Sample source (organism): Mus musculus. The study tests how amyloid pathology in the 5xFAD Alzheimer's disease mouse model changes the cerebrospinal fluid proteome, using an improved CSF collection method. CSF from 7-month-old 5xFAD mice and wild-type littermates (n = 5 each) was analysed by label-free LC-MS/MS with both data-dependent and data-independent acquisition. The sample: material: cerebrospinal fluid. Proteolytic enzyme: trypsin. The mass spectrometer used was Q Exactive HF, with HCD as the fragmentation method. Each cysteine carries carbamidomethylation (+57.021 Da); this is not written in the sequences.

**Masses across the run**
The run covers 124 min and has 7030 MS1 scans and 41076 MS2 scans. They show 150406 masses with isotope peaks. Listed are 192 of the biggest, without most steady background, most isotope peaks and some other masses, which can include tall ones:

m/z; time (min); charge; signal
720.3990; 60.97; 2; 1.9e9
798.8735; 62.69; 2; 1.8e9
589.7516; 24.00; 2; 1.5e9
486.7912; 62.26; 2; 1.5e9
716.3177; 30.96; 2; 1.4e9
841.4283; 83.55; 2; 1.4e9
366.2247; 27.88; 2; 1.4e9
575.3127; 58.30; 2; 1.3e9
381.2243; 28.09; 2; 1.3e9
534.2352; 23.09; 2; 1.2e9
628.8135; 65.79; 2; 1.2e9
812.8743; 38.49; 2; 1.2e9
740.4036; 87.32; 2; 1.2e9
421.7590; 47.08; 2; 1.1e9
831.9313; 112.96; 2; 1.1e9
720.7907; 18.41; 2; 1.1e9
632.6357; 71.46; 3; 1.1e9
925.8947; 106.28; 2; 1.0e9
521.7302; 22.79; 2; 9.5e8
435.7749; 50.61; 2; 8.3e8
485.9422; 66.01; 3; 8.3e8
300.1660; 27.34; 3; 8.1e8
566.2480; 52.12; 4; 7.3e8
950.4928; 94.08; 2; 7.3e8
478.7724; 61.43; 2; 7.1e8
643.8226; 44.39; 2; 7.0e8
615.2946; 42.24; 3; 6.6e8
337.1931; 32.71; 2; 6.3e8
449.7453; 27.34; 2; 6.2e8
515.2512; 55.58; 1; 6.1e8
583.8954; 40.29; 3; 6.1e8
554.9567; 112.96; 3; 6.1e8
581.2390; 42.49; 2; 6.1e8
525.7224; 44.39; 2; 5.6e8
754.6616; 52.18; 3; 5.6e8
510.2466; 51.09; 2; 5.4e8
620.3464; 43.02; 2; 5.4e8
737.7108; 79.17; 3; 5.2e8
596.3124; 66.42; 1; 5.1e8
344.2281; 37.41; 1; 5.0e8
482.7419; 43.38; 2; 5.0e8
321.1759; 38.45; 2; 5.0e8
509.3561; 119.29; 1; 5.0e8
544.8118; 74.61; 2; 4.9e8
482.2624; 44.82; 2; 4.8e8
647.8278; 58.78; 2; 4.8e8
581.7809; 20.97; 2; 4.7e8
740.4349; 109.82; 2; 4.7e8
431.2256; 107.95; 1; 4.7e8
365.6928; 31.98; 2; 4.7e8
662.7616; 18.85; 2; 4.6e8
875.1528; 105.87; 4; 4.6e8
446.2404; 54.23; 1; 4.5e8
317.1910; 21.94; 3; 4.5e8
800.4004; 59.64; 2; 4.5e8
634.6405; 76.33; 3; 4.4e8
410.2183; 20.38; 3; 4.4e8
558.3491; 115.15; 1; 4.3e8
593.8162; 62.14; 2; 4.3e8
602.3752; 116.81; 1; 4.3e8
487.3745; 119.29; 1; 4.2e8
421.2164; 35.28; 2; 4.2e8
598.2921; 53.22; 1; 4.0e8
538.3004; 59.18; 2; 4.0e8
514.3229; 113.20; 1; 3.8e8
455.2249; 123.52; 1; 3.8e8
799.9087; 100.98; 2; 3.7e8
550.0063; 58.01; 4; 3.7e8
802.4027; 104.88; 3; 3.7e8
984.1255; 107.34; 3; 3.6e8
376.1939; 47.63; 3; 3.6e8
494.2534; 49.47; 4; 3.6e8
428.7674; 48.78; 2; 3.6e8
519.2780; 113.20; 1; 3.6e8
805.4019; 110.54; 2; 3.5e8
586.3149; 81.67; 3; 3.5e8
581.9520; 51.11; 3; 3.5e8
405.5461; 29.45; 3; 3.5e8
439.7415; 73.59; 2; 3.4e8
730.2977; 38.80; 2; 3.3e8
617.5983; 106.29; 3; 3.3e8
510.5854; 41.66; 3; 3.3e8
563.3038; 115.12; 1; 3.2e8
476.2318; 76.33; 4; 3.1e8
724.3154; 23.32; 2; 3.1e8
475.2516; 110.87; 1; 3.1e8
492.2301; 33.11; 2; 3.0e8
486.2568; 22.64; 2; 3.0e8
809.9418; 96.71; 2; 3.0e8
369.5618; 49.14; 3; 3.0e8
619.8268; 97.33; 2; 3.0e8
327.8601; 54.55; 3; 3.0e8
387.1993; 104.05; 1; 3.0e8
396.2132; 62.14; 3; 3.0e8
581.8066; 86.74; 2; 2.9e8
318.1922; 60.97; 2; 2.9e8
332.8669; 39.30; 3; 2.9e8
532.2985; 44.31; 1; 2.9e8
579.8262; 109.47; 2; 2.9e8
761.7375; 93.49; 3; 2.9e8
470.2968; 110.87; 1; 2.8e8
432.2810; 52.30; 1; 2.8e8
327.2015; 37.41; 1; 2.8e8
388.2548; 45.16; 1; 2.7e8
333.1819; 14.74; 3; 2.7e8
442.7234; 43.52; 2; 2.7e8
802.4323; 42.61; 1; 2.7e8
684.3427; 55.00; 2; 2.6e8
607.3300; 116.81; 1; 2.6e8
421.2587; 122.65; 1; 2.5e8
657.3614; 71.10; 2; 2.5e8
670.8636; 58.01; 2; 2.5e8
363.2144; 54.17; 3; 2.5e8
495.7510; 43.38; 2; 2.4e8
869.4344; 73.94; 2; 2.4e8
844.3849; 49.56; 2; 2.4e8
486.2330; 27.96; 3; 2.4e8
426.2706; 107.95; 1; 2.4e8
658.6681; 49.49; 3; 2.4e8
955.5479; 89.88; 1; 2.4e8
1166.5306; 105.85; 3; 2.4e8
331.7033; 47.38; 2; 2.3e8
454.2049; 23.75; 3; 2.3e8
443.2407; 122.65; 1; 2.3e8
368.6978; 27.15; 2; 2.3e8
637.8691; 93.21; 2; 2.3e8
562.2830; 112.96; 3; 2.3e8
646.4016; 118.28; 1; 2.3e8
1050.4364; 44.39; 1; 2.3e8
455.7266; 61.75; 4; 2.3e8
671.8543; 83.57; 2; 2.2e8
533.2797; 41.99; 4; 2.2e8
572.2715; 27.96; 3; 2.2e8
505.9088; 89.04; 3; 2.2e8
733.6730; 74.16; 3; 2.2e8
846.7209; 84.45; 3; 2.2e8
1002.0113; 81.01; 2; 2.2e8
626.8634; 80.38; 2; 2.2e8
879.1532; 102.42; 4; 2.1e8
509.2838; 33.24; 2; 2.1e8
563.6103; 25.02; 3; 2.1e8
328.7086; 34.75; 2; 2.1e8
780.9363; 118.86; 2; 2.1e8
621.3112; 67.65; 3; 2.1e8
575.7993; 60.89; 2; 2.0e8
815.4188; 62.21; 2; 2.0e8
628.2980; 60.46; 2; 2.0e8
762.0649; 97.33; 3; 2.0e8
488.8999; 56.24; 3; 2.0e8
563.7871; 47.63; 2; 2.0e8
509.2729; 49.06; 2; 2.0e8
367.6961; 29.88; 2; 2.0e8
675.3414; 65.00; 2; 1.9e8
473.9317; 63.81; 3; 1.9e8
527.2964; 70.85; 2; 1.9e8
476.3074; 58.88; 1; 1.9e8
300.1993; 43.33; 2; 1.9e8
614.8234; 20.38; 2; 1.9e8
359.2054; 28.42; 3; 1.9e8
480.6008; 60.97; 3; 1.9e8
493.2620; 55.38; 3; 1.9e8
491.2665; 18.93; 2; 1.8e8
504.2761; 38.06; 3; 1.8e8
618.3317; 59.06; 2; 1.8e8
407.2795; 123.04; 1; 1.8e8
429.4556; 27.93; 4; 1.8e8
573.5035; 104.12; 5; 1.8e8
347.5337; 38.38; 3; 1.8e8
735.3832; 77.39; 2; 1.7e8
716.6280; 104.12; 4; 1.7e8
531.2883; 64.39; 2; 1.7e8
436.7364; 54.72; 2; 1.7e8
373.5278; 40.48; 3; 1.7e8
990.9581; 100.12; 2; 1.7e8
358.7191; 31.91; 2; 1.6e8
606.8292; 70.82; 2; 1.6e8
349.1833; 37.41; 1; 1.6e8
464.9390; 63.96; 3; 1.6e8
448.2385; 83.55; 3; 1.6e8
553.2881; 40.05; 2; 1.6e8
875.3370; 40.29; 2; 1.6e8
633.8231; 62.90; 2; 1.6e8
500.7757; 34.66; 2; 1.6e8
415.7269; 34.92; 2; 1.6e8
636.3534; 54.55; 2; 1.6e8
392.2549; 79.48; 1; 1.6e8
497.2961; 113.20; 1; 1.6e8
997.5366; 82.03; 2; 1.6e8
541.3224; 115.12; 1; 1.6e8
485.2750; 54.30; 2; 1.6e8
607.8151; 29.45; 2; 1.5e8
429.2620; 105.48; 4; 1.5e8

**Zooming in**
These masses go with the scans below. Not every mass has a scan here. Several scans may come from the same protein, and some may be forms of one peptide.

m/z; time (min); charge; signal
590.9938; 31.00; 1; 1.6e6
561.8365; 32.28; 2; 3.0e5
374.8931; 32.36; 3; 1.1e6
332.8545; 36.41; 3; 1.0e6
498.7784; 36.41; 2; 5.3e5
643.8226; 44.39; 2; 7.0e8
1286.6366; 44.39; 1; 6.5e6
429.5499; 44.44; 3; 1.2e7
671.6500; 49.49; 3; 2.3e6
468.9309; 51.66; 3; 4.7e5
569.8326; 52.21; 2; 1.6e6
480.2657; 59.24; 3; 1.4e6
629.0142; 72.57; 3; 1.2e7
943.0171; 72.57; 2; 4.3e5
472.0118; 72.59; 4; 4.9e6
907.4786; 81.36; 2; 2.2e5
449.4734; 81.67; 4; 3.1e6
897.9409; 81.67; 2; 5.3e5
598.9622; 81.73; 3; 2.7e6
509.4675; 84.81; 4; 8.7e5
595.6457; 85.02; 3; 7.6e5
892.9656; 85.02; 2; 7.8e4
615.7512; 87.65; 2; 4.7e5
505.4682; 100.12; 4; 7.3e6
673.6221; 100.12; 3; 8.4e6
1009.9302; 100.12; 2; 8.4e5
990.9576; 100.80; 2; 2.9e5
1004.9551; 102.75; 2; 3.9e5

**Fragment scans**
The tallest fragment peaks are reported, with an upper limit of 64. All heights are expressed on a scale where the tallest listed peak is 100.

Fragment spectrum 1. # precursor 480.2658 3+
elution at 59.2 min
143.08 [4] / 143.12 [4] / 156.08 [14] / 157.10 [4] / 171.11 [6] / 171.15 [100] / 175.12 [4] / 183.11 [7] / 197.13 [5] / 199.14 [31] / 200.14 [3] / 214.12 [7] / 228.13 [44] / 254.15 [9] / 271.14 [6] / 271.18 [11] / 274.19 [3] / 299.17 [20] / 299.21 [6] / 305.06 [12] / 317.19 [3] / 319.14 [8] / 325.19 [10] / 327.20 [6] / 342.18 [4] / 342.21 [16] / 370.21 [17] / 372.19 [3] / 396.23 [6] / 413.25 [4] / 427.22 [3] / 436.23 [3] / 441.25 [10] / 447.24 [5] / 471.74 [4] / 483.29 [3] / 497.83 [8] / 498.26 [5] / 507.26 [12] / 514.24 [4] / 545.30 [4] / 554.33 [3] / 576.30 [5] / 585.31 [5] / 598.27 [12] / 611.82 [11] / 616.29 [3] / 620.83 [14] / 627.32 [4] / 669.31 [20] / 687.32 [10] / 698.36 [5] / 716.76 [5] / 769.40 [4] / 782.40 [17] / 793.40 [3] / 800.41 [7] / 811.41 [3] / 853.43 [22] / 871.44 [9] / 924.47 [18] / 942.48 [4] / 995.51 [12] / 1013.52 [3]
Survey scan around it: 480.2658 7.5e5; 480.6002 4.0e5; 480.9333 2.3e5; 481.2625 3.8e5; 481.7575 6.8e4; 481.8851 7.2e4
Possible peptides: {"VVAGVATALGH(ox)KYH": 0.65}
Peaks accounted for:
- 143.12: int VA-CO
- 156.08: y_1
- 157.10: int GV
- 171.11: int VA
- 171.15: a_2
- 199.14: b_2
- 228.13: int VAG
- 299.17: int AGVA
- 299.21: a_4
- 319.14: y_2
- 327.20: b_4
- 447.24: y_3
- 471.74: y_8²⁺
- 498.26: y_9-H2O²⁺
- 507.26: y_9²⁺
- 576.30: y_11-H2O²⁺
- 585.31: y_11²⁺
- 611.82: y_12-H2O²⁺
- 620.83: y_12²⁺
- 924.47: y_8-H2O
- 942.48: y_8
- 995.51: y_9-H2O
- 1013.52: y_9

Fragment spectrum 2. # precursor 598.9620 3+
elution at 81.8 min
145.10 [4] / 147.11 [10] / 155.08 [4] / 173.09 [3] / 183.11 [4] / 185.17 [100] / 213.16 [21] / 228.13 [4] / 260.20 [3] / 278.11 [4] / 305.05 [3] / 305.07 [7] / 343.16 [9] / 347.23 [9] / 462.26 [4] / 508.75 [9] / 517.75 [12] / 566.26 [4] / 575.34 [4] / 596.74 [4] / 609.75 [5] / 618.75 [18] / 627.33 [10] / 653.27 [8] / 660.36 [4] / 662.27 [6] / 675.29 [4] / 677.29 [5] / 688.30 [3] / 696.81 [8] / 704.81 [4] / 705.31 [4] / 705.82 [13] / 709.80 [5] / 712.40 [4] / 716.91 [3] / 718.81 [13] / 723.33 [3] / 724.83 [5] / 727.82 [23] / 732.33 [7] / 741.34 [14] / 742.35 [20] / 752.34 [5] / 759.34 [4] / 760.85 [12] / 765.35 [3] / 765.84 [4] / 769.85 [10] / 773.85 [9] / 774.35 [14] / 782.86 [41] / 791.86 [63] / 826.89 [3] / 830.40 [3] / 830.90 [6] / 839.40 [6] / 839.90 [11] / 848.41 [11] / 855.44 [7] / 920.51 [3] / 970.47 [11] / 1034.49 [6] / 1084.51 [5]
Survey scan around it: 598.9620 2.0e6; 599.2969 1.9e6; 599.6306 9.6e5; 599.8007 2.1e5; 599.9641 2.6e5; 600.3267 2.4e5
Possible peptides: no peptide assigned

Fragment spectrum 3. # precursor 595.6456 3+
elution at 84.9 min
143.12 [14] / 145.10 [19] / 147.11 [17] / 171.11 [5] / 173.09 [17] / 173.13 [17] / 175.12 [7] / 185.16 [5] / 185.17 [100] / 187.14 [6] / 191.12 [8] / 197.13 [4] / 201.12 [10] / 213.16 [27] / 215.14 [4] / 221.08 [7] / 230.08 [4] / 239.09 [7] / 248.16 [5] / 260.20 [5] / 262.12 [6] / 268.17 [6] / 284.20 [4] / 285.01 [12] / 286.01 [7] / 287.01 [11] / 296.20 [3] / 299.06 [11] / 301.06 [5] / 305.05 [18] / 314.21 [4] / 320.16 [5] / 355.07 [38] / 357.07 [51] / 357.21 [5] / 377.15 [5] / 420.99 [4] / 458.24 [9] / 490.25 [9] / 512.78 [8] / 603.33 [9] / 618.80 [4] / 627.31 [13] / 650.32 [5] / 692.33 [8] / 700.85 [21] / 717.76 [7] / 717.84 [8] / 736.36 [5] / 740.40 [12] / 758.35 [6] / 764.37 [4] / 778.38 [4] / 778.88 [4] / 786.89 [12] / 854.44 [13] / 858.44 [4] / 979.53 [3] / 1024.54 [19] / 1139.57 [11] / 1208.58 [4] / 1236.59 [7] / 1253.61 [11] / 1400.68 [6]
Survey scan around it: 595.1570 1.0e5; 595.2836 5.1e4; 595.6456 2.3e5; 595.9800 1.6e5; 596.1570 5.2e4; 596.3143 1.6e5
Possible peptides: {"VITAFNDGLNHLDS(fo)LK": 0.90}
Peaks accounted for:
- 143.12: int GL-CO
- 145.10: int TA-CO
- 147.11: y_1
- 171.11: int GL
- 173.09: int TA
- 185.17: a_2
- 187.14: int IT-CO
- 197.13: int IT-H2O
- 213.16: b_2
- 215.14: int IT
- 230.08: int ND
- 260.20: y_2
- 262.12: int FN
- 296.20: b_3-H2O
- 314.21: b_3
- 320.16: int TAF
- 357.21: y_3-H2O
- 377.15: int FND
- 490.25: y_4
- 512.78: y_9²⁺
- 603.33: y_5
- 618.80: y_11-NH3²⁺
- 627.31: y_11²⁺
- 692.33: y_12-NH3²⁺
- 700.85: y_12²⁺
- 736.36: y_13²⁺
- 740.40: y_6
- 778.38: y_14-NH3²⁺
- 778.88: y_14-NH3²⁺ 13C
- 786.89: y_14²⁺
- 854.44: y_7
- 1024.54: y_9
- 1139.57: y_10
- 1236.59: y_11-NH3
- 1253.61: y_11
- 1400.68: y_12

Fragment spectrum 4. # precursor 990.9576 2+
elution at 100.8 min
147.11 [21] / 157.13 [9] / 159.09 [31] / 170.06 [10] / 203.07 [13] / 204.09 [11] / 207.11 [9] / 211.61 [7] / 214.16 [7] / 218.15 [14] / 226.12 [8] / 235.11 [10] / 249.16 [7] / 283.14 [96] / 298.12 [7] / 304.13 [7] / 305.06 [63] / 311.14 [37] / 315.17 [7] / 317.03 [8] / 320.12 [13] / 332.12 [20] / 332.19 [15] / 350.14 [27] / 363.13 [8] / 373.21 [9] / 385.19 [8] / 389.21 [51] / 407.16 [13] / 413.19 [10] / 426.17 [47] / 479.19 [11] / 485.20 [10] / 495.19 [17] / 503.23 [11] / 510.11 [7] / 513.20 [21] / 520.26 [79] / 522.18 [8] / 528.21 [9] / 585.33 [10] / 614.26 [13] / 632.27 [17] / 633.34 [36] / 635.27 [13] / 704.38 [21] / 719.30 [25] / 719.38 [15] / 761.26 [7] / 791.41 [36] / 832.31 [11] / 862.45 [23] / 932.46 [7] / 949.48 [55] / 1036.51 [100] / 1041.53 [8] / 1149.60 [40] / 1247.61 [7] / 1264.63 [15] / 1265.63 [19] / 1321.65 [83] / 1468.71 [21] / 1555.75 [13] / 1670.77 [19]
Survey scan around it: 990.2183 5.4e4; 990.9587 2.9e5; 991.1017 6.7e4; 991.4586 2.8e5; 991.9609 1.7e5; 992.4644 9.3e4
Possible peptides: {"YFDSFGDLSSASAIMGNAK": 0.99}
Peaks accounted for:
- 147.11: y_1
- 203.07: int DS
- 207.11: int SF-CO
- 218.15: y_2
- 235.11: int SF
- 283.14: a_2
- 311.14: b_2
- 315.17: y_3-NH3
- 320.12: int FGD
- 332.12: int FDS-H2O
- 332.19: y_3
- 350.14: int FDS
- 389.21: y_4
- 407.16: int DSFG
- 426.17: b_3
- 485.20: a_4
- 495.19: b_4-H2O
- 503.23: y_5-NH3
- 513.20: b_4
- 520.26: y_5
- 633.34: y_6
- 704.38: y_7
- 791.41: y_8
- 832.31: b_7
- 862.45: y_9
- 949.48: y_10
- 1036.51: y_11
- 1149.60: y_12
- 1247.61: y_13-NH3
- 1264.63: y_13
- 1265.63: y_13 13C
- 1321.65: y_14
- 1468.71: y_15
- 1555.75: y_16
- 1670.77: y_17

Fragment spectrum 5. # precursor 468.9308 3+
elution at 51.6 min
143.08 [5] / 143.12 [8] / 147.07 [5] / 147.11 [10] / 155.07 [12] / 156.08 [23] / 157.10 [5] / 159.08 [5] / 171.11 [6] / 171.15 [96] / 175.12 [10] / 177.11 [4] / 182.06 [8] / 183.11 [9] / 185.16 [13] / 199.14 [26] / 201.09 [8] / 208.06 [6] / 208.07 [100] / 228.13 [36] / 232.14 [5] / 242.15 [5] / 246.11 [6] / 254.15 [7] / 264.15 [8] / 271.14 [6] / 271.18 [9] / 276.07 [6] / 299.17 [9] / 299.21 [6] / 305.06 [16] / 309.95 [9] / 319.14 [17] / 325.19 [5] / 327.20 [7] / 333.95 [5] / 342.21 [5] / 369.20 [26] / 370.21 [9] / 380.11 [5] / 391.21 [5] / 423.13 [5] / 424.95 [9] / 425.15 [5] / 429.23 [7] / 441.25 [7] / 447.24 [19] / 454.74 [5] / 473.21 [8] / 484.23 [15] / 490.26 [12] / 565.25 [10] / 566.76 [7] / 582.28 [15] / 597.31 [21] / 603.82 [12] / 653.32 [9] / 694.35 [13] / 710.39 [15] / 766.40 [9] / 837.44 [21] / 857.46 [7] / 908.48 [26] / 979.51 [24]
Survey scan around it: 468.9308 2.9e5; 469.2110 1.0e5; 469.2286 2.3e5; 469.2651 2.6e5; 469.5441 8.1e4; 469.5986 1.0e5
Possible peptides: {"VVAGVAT(-h2o)ALGHKYH": 0.80}
Peaks accounted for:
- 156.08: y_1
- 171.15: a_2
- 199.14: b_2
- 228.13: int VAG
- 242.15: int ALG
- 254.15: int VAT(-h2o)
- 299.17: int AGVA
- 299.21: a_4
- 319.14: y_2
- 325.19: int VAT(-h2o)A
- 327.20: b_4
- 447.24: y_3
- 454.74: y_8²⁺
- 490.26: y_9²⁺
- 603.82: y_12²⁺
- 908.48: y_8
- 979.51: y_9

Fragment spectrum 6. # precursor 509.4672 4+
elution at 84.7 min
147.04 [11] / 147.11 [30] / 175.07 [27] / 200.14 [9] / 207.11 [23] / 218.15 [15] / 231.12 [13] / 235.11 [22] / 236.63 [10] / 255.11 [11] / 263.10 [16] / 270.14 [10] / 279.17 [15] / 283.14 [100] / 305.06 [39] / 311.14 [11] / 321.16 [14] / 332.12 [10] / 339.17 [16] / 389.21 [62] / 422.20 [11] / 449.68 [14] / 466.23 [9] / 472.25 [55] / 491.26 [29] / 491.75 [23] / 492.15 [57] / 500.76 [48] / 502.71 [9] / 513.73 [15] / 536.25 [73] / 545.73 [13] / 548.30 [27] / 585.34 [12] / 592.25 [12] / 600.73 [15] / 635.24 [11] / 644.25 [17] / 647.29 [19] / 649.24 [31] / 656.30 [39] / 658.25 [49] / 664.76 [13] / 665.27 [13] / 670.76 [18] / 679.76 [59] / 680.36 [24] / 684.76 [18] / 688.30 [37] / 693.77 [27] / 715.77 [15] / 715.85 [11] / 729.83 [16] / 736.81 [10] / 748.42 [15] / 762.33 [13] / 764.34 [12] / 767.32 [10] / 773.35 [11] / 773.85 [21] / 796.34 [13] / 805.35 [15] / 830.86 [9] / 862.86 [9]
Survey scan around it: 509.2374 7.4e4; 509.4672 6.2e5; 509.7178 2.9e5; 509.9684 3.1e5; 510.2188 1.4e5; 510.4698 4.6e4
Possible peptides: {"YFDSFGDLSSASAIM(ox)GNAK, carrying a calcium ion in place of two protons (+37.947 Da) at an undetermined site": 0.40}
Peaks accounted for:
- 147.11: y_1
- 200.14: y_2-H2O
- 218.15: y_2
- 283.14: a_2
- 311.14: b_2
- 389.21: y_4
- 472.25: y_5-CH4SO
- 536.25: y_5
- 585.34: y_6-CH4SO
- 656.30: y_14-CH4SO²⁺
- 688.30: y_14²⁺
- 773.35: y_16-CH4SO²⁺
- 796.34: y_16-H2O²⁺
- 805.35: y_16²⁺
- 830.86: y_17-CH4SO²⁺
- 862.86: y_17²⁺

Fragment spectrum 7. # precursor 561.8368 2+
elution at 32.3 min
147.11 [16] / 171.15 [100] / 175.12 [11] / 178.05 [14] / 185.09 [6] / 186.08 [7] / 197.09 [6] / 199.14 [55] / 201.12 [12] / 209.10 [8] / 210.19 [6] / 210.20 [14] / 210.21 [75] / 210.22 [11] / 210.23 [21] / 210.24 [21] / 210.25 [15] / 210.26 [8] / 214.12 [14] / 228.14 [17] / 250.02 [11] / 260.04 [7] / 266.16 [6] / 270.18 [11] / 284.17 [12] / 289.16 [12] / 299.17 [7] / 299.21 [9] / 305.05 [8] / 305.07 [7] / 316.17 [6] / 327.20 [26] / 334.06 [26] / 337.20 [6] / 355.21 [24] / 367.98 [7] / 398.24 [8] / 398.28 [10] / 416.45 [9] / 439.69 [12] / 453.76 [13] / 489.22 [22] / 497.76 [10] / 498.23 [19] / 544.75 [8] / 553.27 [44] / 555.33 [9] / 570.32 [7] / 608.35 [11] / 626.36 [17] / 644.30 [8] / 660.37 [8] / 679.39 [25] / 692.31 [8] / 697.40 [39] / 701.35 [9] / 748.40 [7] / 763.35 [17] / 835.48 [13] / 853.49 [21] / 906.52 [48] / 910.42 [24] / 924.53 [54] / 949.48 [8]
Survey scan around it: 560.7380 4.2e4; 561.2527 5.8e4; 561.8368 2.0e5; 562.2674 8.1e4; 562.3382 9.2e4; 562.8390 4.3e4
Possible peptides: {"VVAGVATALGHK": 0.99}
Peaks accounted for:
- 147.11: y_1
- 171.15: a_2
- 199.14: b_2
- 228.14: int VAG
- 266.16: y_2-H2O
- 270.18: b_3
- 284.17: y_2
- 299.17: int AGVA
- 299.21: a_4
- 327.20: b_4
- 453.76: y_10-H2O²⁺
- 608.35: y_6-H2O
- 626.36: y_6
- 679.39: y_7-H2O
- 697.40: y_7
- 835.48: y_9-H2O
- 853.49: y_9
- 906.52: y_10-H2O
- 924.53: y_10

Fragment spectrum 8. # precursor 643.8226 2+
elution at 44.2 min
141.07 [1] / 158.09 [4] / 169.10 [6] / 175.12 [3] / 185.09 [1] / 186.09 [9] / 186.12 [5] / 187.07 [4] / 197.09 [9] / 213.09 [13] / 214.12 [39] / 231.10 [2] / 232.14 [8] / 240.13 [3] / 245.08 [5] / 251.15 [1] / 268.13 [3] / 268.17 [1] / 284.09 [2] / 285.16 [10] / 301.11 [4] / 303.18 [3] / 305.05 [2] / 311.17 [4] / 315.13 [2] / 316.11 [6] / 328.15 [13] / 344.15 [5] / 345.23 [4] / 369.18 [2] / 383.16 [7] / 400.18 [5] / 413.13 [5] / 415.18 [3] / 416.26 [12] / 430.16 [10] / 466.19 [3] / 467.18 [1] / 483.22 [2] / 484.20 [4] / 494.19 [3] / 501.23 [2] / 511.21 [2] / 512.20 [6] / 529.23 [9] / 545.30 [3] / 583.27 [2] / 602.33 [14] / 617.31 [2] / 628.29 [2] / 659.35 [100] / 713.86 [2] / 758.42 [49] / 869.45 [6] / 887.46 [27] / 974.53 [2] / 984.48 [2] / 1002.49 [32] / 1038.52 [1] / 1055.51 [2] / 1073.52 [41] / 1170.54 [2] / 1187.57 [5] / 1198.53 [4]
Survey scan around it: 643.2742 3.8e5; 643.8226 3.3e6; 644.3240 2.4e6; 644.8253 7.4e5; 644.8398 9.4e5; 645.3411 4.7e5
Possible peptides: {"VNADEVGGEALGR": 0.99}
Peaks accounted for:
- 158.09: y_1-NH3
- 175.12: y_1
- 186.09: int NA
- 186.12: a_2
- 187.07: int AD
- 197.09: b_2-NH3
- 214.12: b_2
- 232.14: y_2
- 245.08: int DE
- 268.13: b_3-NH3
- 285.16: b_3
- 301.11: int NAD
- 315.13: int GGEA
- 316.11: int ADE
- 344.15: int DEV
- 345.23: y_3
- 383.16: b_4-NH3
- 400.18: b_4
- 415.18: int ADEV
- 416.26: y_4
- 430.16: int NADE
- 501.23: a_5
- 511.21: b_5-H2O
- 512.20: b_5-NH3
- 529.23: b_5
- 545.30: y_5
- 602.33: y_6
- 628.29: b_6
- 659.35: y_7
- 758.42: y_8
- 869.45: y_9-H2O
- 887.46: y_9
- 984.48: y_10-H2O
- 1002.49: y_10
- 1073.52: y_11
- 1170.54: y_12-NH3
- 1187.57: y_12

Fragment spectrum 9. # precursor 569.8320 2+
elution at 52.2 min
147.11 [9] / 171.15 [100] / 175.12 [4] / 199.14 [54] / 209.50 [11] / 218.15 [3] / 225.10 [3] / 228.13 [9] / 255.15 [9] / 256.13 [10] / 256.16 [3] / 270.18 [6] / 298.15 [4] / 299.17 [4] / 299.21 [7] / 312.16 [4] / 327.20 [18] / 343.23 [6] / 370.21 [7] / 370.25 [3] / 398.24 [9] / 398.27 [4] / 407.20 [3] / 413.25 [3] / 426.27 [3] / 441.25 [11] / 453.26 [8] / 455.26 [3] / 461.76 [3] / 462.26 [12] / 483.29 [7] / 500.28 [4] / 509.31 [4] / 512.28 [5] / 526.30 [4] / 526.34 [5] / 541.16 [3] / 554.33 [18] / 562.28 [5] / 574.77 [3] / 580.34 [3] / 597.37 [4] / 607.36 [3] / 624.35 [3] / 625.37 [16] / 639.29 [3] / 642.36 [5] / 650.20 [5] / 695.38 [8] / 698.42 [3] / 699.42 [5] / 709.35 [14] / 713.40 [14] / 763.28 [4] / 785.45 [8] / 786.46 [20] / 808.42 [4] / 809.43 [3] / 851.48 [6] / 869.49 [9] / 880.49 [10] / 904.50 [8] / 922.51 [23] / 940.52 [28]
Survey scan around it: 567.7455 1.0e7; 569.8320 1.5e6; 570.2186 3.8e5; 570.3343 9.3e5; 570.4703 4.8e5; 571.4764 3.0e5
Against scan 7, the neutral mass is about 15.99 Da heavier. Shared peaks include that scan's b_2, b_3, b_4 and y_1. Moved by the same mass: scan 7's y_6 to 642.36, y_7 to 713.40, y_9 to 869.49, y_10 to 940.52.
Possible peptides: {"VVAGVATALGH(ox)K": 0.65}
Peaks accounted for:
- 147.11: y_1
- 171.15: a_2
- 199.14: b_2
- 228.13: int VAG
- 270.18: b_3
- 299.17: int AGVA
- 299.21: a_4
- 327.20: b_4
- 398.27: a_5
- 426.27: b_5
- 461.76: y_10-H2O²⁺
- 580.34: b_7-H2O
- 624.35: y_6-H2O
- 642.36: y_6
- 695.38: y_7-H2O
- 713.40: y_7
- 851.48: y_9-H2O
- 869.49: y_9
- 922.51: y_10-H2O
- 940.52: y_10

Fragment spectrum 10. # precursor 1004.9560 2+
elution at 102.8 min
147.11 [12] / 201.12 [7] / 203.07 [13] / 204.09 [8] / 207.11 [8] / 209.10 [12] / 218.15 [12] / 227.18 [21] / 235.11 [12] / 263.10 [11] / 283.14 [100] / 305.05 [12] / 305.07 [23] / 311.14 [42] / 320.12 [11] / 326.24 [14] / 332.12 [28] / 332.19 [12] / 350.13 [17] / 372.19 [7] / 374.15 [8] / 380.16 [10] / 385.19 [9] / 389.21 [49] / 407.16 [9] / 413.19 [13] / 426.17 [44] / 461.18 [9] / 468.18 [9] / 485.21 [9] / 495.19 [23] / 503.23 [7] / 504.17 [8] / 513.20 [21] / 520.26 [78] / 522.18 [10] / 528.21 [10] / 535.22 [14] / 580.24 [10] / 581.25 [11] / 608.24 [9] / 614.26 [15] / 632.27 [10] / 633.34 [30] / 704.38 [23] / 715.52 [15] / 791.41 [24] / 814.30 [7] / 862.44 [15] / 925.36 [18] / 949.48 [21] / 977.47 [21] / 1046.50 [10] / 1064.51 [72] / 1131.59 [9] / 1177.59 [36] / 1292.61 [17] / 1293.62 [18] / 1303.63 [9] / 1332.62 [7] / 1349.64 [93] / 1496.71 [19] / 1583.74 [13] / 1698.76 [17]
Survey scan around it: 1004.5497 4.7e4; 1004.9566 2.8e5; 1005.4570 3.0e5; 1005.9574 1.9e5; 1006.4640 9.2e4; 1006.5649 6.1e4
Possible peptides: {"YFDSFGDLS(fo)SASAIMGNAK": 0.45, "YFDSFGDLSS(fo)ASAIMGNAK": 0.45}
Peaks accounted for (top candidate):
- 147.11: y_1
- 201.12: y_2-NH3
- 203.07: int DS
- 207.11: int SF-CO
- 218.15: y_2
- 235.11: int SF
- 263.10: int FD
- 283.14: a_2
- 311.14: b_2
- 320.12: int FGD
- 332.12: int FDS-H2O
- 332.19: y_3
- 350.13: int FDS
- 372.19: y_4-NH3
- 374.15: int MGNA
- 389.21: y_4
- 407.16: int DSFG
- 426.17: b_3
- 485.21: a_4
- 495.19: b_4-H2O
- 503.23: y_5-NH3
- 513.20: b_4
- 520.26: y_5
- 633.34: y_6
- 704.38: y_7
- 791.41: y_8
- 814.30: b_7-H2O
- 862.44: y_9
- 949.48: y_10
- 1046.50: y_11-H2O
- 1064.51: y_11
- 1177.59: y_12
- 1292.61: y_13
- 1293.62: y_13 13C
- 1332.62: y_14-NH3
- 1349.64: y_14
- 1496.71: y_15
- 1583.74: y_16
- 1698.76: y_17

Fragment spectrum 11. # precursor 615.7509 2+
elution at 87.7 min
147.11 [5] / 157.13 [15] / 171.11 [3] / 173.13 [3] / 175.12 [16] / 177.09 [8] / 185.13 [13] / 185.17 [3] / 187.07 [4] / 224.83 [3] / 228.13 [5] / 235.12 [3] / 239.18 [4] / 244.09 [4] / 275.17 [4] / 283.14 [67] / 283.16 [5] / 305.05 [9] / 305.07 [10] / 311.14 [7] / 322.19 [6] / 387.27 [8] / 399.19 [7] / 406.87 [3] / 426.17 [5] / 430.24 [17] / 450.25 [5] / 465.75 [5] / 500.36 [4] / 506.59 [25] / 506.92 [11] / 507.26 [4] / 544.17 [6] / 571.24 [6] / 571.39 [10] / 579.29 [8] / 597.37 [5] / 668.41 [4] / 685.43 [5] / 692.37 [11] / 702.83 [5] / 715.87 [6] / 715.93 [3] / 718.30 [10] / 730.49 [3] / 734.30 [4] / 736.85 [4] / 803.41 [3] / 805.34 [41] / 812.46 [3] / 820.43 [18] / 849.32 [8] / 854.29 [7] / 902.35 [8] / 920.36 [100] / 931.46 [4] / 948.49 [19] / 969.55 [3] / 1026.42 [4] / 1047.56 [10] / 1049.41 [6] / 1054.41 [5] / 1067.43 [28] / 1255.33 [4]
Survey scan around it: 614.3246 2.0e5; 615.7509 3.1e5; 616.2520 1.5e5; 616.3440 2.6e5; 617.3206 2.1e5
Relative to scan 4, the neutral mass is about 750.41 Da lighter. Shared peaks include that scan's b_2 and b_3. Shifted by that mass: that scan's y_14 to 571.24 (y_6 here), y_15 to 718.30 (y_7 here), y_16 to 805.34 (y_8 here), y_17 to 920.36 (y_9 here).
Possible peptides: {"YFDSFGDLSSA + a sodium ion in place of a proton (+21.982 Da) (site open)": 0.90}
Peaks accounted for:
- 177.09: y_2
- 283.14: a_2
- 311.14: b_2
- 426.17: b_3
- 571.24: y_6
- 718.30: y_7
- 805.34: y_8
- 854.29: b_7
- 902.35: y_9-H2O
- 920.36: y_9
- 1026.42: a_9
- 1049.41: y_10-H2O
- 1054.41: b_9
- 1067.43: y_10

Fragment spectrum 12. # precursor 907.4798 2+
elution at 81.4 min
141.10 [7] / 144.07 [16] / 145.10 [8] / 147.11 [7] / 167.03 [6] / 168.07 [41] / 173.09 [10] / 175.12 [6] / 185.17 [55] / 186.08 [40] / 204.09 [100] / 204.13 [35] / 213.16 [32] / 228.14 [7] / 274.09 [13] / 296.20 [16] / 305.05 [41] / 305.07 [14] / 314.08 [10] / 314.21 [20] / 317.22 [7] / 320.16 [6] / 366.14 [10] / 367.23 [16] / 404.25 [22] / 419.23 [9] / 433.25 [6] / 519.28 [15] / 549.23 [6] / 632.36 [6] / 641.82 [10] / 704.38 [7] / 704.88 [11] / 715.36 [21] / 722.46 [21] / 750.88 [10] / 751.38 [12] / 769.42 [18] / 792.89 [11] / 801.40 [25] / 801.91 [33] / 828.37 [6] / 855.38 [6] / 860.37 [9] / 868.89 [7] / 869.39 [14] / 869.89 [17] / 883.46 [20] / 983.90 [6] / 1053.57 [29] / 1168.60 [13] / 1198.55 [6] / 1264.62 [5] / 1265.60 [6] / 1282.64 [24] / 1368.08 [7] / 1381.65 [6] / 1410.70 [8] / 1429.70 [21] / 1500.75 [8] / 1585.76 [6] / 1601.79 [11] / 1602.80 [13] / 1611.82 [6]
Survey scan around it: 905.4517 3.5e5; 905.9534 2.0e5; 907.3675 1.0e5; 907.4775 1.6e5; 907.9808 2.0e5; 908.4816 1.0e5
Possible peptides: unknown

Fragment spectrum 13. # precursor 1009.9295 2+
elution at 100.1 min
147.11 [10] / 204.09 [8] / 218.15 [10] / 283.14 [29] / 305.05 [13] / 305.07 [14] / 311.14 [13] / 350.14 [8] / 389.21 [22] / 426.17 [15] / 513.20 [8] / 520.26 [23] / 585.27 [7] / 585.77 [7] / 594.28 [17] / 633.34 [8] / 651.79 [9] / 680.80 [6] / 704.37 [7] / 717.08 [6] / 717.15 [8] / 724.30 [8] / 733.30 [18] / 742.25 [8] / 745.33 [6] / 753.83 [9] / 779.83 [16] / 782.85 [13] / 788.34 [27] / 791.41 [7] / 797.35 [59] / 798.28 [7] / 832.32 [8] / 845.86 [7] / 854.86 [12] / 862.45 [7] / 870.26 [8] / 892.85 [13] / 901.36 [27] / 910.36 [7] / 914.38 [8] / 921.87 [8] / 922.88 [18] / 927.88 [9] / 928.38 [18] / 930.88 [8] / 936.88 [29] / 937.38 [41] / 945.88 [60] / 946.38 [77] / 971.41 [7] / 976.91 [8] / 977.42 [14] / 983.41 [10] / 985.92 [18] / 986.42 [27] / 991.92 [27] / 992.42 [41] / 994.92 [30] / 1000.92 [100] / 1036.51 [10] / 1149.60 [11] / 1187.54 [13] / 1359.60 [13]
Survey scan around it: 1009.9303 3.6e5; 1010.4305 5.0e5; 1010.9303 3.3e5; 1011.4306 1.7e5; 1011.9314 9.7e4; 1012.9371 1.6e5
Compared with scan 4, the neutral mass is about 37.94 Da heavier. Shared peaks include that scan's y_4, y_5, y_6, y_7, y_8, y_9, y_11 and y_12. Moved by the same mass: that scan's b_7 to 870.26, y_14 to 1359.60.
Possible peptides: {"YFDSFGDLSSASAIMGNAK with a calcium ion in place of two protons (+37.947 Da); the site is not settled": 0.90}
Peaks accounted for:
- 147.11: y_1
- 218.15: y_2
- 283.14: a_2
- 311.14: b_2
- 350.14: int FDS
- 389.21: y_4
- 426.17: b_3
- 513.20: b_4
- 520.26: y_5
- 633.34: y_6
- 651.79: y_13²⁺
- 704.37: y_7
- 753.83: y_15²⁺
- 788.34: y_16-H2O²⁺
- 791.41: y_8
- 797.35: y_16²⁺
- 845.86: y_17-H2O²⁺
- 854.86: y_17²⁺
- 862.45: y_9
- 870.26: b_7
- 1000.92: precursor-H2O²⁺
- 1036.51: y_11
- 1149.60: y_12
- 1359.60: y_14

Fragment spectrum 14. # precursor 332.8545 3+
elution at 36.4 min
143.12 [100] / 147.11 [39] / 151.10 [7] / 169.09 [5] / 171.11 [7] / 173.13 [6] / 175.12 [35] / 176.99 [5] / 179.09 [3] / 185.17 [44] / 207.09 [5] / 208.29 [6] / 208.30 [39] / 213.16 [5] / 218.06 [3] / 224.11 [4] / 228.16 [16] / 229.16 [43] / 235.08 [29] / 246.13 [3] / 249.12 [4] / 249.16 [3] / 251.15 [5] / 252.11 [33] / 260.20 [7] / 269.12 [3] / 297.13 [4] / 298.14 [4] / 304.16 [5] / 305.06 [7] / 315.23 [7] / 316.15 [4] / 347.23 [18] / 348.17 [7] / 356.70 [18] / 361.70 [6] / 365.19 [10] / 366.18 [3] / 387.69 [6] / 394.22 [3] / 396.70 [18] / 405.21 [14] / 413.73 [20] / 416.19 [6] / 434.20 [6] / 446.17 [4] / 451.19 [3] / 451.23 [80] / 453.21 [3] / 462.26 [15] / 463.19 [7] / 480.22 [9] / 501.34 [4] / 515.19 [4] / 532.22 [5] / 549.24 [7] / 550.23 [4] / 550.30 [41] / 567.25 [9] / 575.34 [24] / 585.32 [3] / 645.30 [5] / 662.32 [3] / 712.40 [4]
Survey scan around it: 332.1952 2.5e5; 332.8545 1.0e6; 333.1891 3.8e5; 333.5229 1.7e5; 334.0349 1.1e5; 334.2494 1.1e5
Possible peptides: {"GLNHLDSLK": 0.99}
Peaks accounted for:
- 143.12: a_2
- 147.11: y_1
- 171.11: b_2
- 260.20: y_2
- 298.14: int LDS-H2O
- 316.15: int LDS
- 347.23: y_3
- 356.70: y_6²⁺
- 365.19: int LNH
- 366.18: int HLD
- 405.21: y_7-NH3²⁺
- 413.73: y_7²⁺
- 453.21: int HLDS
- 462.26: y_4
- 480.22: int NHLD
- 575.34: y_5
- 712.40: y_6

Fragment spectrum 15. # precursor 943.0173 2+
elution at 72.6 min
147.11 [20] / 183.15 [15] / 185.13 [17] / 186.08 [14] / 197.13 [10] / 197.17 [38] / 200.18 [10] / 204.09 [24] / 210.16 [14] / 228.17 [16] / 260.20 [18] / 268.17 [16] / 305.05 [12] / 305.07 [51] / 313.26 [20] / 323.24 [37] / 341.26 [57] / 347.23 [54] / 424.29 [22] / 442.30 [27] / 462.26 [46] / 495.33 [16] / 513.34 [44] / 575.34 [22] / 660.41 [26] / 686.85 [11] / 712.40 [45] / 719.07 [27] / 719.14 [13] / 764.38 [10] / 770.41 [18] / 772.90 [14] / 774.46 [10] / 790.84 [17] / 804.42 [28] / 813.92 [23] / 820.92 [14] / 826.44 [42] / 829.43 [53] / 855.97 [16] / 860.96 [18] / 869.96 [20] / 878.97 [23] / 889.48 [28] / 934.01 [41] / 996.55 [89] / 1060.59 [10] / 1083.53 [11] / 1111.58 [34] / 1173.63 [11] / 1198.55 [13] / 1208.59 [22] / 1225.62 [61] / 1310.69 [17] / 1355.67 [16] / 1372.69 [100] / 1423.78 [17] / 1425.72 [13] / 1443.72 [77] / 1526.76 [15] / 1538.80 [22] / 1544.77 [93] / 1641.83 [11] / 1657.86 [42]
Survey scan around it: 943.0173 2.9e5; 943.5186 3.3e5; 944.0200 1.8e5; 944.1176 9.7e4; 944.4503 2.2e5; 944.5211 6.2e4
Compared with scan 14, this peptide measures about 888.48 Da heavier. The peaks in common include that scan's y_1, y_2, y_3, y_4, y_5 and y_6.
Possible peptides: {"KVITAFNDGLNHLDSLK": 0.99}
Peaks accounted for:
- 147.11: y_1
- 200.18: a_2
- 210.16: b_2-H2O
- 228.17: b_2
- 260.20: y_2
- 313.26: a_3
- 323.24: b_3-H2O
- 341.26: b_3
- 347.23: y_3
- 424.29: b_4-H2O
- 442.30: b_4
- 462.26: y_4
- 495.33: b_5-H2O
- 513.34: b_5
- 575.34: y_5
- 660.41: b_6
- 686.85: y_12²⁺
- 712.40: y_6
- 764.38: y_14-NH3²⁺
- 772.90: y_14²⁺
- 774.46: b_7
- 804.42: b_15-H2O²⁺
- 820.92: y_15-NH3²⁺
- 826.44: y_7
- 829.43: y_15²⁺
- 860.96: b_16-H2O²⁺
- 869.96: b_16²⁺
- 878.97: y_16²⁺
- 889.48: b_8
- 934.01: precursor-H2O²⁺
- 996.55: y_9
- 1111.58: y_10
- 1173.63: b_11
- 1208.59: y_11-NH3
- 1225.62: y_11
- 1310.69: b_12
- 1355.67: y_12-NH3
- 1372.69: y_12
- 1423.78: b_13
- 1425.72: y_13-H2O
- 1443.72: y_13
- 1526.76: y_14-H2O
- 1538.80: b_14
- 1544.77: y_14
- 1657.86: y_15

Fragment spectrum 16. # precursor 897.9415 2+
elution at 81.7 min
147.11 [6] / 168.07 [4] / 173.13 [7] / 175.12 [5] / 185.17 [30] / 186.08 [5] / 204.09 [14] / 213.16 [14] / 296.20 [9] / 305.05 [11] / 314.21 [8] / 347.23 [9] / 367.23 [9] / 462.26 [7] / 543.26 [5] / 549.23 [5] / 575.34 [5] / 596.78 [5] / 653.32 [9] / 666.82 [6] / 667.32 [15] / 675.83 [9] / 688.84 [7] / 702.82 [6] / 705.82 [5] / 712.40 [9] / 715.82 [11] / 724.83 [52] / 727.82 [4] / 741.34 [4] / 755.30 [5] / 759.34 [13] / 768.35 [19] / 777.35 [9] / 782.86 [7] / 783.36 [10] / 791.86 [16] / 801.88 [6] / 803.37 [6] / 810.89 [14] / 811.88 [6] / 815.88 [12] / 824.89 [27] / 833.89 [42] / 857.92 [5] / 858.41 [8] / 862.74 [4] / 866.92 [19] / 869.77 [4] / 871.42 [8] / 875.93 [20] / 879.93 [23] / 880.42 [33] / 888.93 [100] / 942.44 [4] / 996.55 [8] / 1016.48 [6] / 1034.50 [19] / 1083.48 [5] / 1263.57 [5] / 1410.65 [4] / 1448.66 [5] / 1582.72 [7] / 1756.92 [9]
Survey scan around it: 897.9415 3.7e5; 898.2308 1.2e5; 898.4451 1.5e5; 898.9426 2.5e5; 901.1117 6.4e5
Relative to scan 3, this peptide measures about 9.95 Da heavier. Recurring here: scan 3's b_2, b_3 and y_1. Shifted by that mass, divided by the ion's charge: that scan's y_11 to 1263.57, y_12 to 1410.65, y_12²⁺ to 705.82, y_13²⁺ to 741.34, y_14²⁺ to 791.86.
Possible peptides: {"VITAFNDGLNHLDSLK + a calcium ion in place of two protons (+37.947 Da) (site open)": 0.90}
Peaks accounted for:
- 147.11: y_1
- 185.17: a_2
- 213.16: b_2
- 296.20: b_3-H2O
- 314.21: b_3
- 347.23: y_3
- 367.23: b_4-H2O
- 462.26: y_4
- 575.34: y_5
- 667.32: b_12²⁺
- 705.82: y_12²⁺
- 712.40: y_6
- 715.82: b_13-H2O²⁺
- 724.83: b_13²⁺
- 741.34: y_13²⁺
- 759.34: b_14-H2O²⁺
- 768.35: b_14²⁺
- 782.86: y_14-H2O²⁺
- 783.36: y_14-H2O²⁺ 13C
- 791.86: y_14²⁺
- 815.88: b_15-H2O²⁺
- 824.89: b_15²⁺
- 888.93: precursor-H2O²⁺
- 996.55: y_9
- 1083.48: b_10
- 1263.57: y_11
- 1410.65: y_12
- 1448.66: b_13
- 1582.72: y_14

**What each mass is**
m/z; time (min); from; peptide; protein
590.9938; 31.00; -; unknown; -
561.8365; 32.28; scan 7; VVAGVATALGHK; a variant or close relative of Hbb-b1
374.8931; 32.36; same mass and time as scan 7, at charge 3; VVAGVATALGHK; a variant or close relative of Hbb-b1
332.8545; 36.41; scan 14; GLNHLDSLK; Hbb-b1 (or a close relative)
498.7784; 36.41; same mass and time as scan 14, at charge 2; GLNHLDSLK; Hbb-b1 (or a close relative)
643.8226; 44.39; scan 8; VNADEVGGEALGR; a variant or close relative of Hbb-b1
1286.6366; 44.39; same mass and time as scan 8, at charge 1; VNADEVGGEALGR; a variant or close relative of Hbb-b1
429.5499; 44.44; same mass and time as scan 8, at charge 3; VNADEVGGEALGR; a variant or close relative of Hbb-b1
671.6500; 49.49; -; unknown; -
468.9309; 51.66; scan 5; VVAGVAT(-h2o)ALGHKYH (uncertain); a variant or close relative of Hbb-b1, if the peptide is right
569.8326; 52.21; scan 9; VVAGVATALGH(ox)K (uncertain); a variant or close relative of Hbb-b1, if the peptide is right
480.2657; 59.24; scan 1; VVAGVATALGH(ox)KYH (uncertain); a variant or close relative of Hbb-b1, if the peptide is right
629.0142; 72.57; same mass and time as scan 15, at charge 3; KVITAFNDGLNHLDSLK; Hbb-b1 (or a close relative)
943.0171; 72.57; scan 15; KVITAFNDGLNHLDSLK; Hbb-b1 (or a close relative)
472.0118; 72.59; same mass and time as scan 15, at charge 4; KVITAFNDGLNHLDSLK; Hbb-b1 (or a close relative)
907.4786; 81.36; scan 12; unknown; -
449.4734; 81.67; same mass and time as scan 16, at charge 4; VITAFNDGLNHLDSLK with a calcium ion in place of two protons (+37.947 Da) (unlocalised); Hbb-b1 (or a close relative)
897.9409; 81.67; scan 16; VITAFNDGLNHLDSLK, carrying a calcium ion in place of two protons (+37.947 Da) at an undetermined site; Hbb-b1 (or a close relative)
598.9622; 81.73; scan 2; unknown; -
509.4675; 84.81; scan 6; YFDSFGDLSSASAIM(ox)GNAK plus a calcium ion in place of two protons (+37.947 Da), site not determined (only a guess); Hbb-b1 (or a close relative), if the peptide is right
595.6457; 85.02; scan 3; VITAFNDGLNHLDS(fo)LK; Hbb-b1 (or a close relative)
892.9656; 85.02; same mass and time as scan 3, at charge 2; VITAFNDGLNHLDS(fo)LK; Hbb-b1 (or a close relative)
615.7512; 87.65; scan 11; YFDSFGDLSSA, carrying a sodium ion in place of a proton (+21.982 Da) at an undetermined site; Hbb-b1 (or a close relative)
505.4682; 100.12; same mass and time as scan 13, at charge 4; YFDSFGDLSSASAIMGNAK, carrying a calcium ion in place of two protons (+37.947 Da) at an undetermined site; Hbb-b1 (or a close relative)
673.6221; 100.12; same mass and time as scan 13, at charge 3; YFDSFGDLSSASAIMGNAK and a calcium ion in place of two protons (+37.947 Da), position not fixed by the fragments; Hbb-b1 (or a close relative)
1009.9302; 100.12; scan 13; YFDSFGDLSSASAIMGNAK with a calcium ion in place of two protons (+37.947 Da) (unlocalised); Hbb-b1 (or a close relative)
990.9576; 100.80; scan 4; YFDSFGDLSSASAIMGNAK; Hbb-b1 (or a close relative)
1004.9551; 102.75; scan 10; YFDSFGDLS(fo)SASAIMGNAK (site uncertain); Hbb-b1 (or a close relative)

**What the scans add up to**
- Scans 3, 4, 7, 8, 10, 11, 13, 14, 15 and 16: 7 peptides of Hemoglobin subunit beta-1 (Hbb-b1, P02088) or of its close relatives. Scans 1, 5, 6 and 9 may belong here too.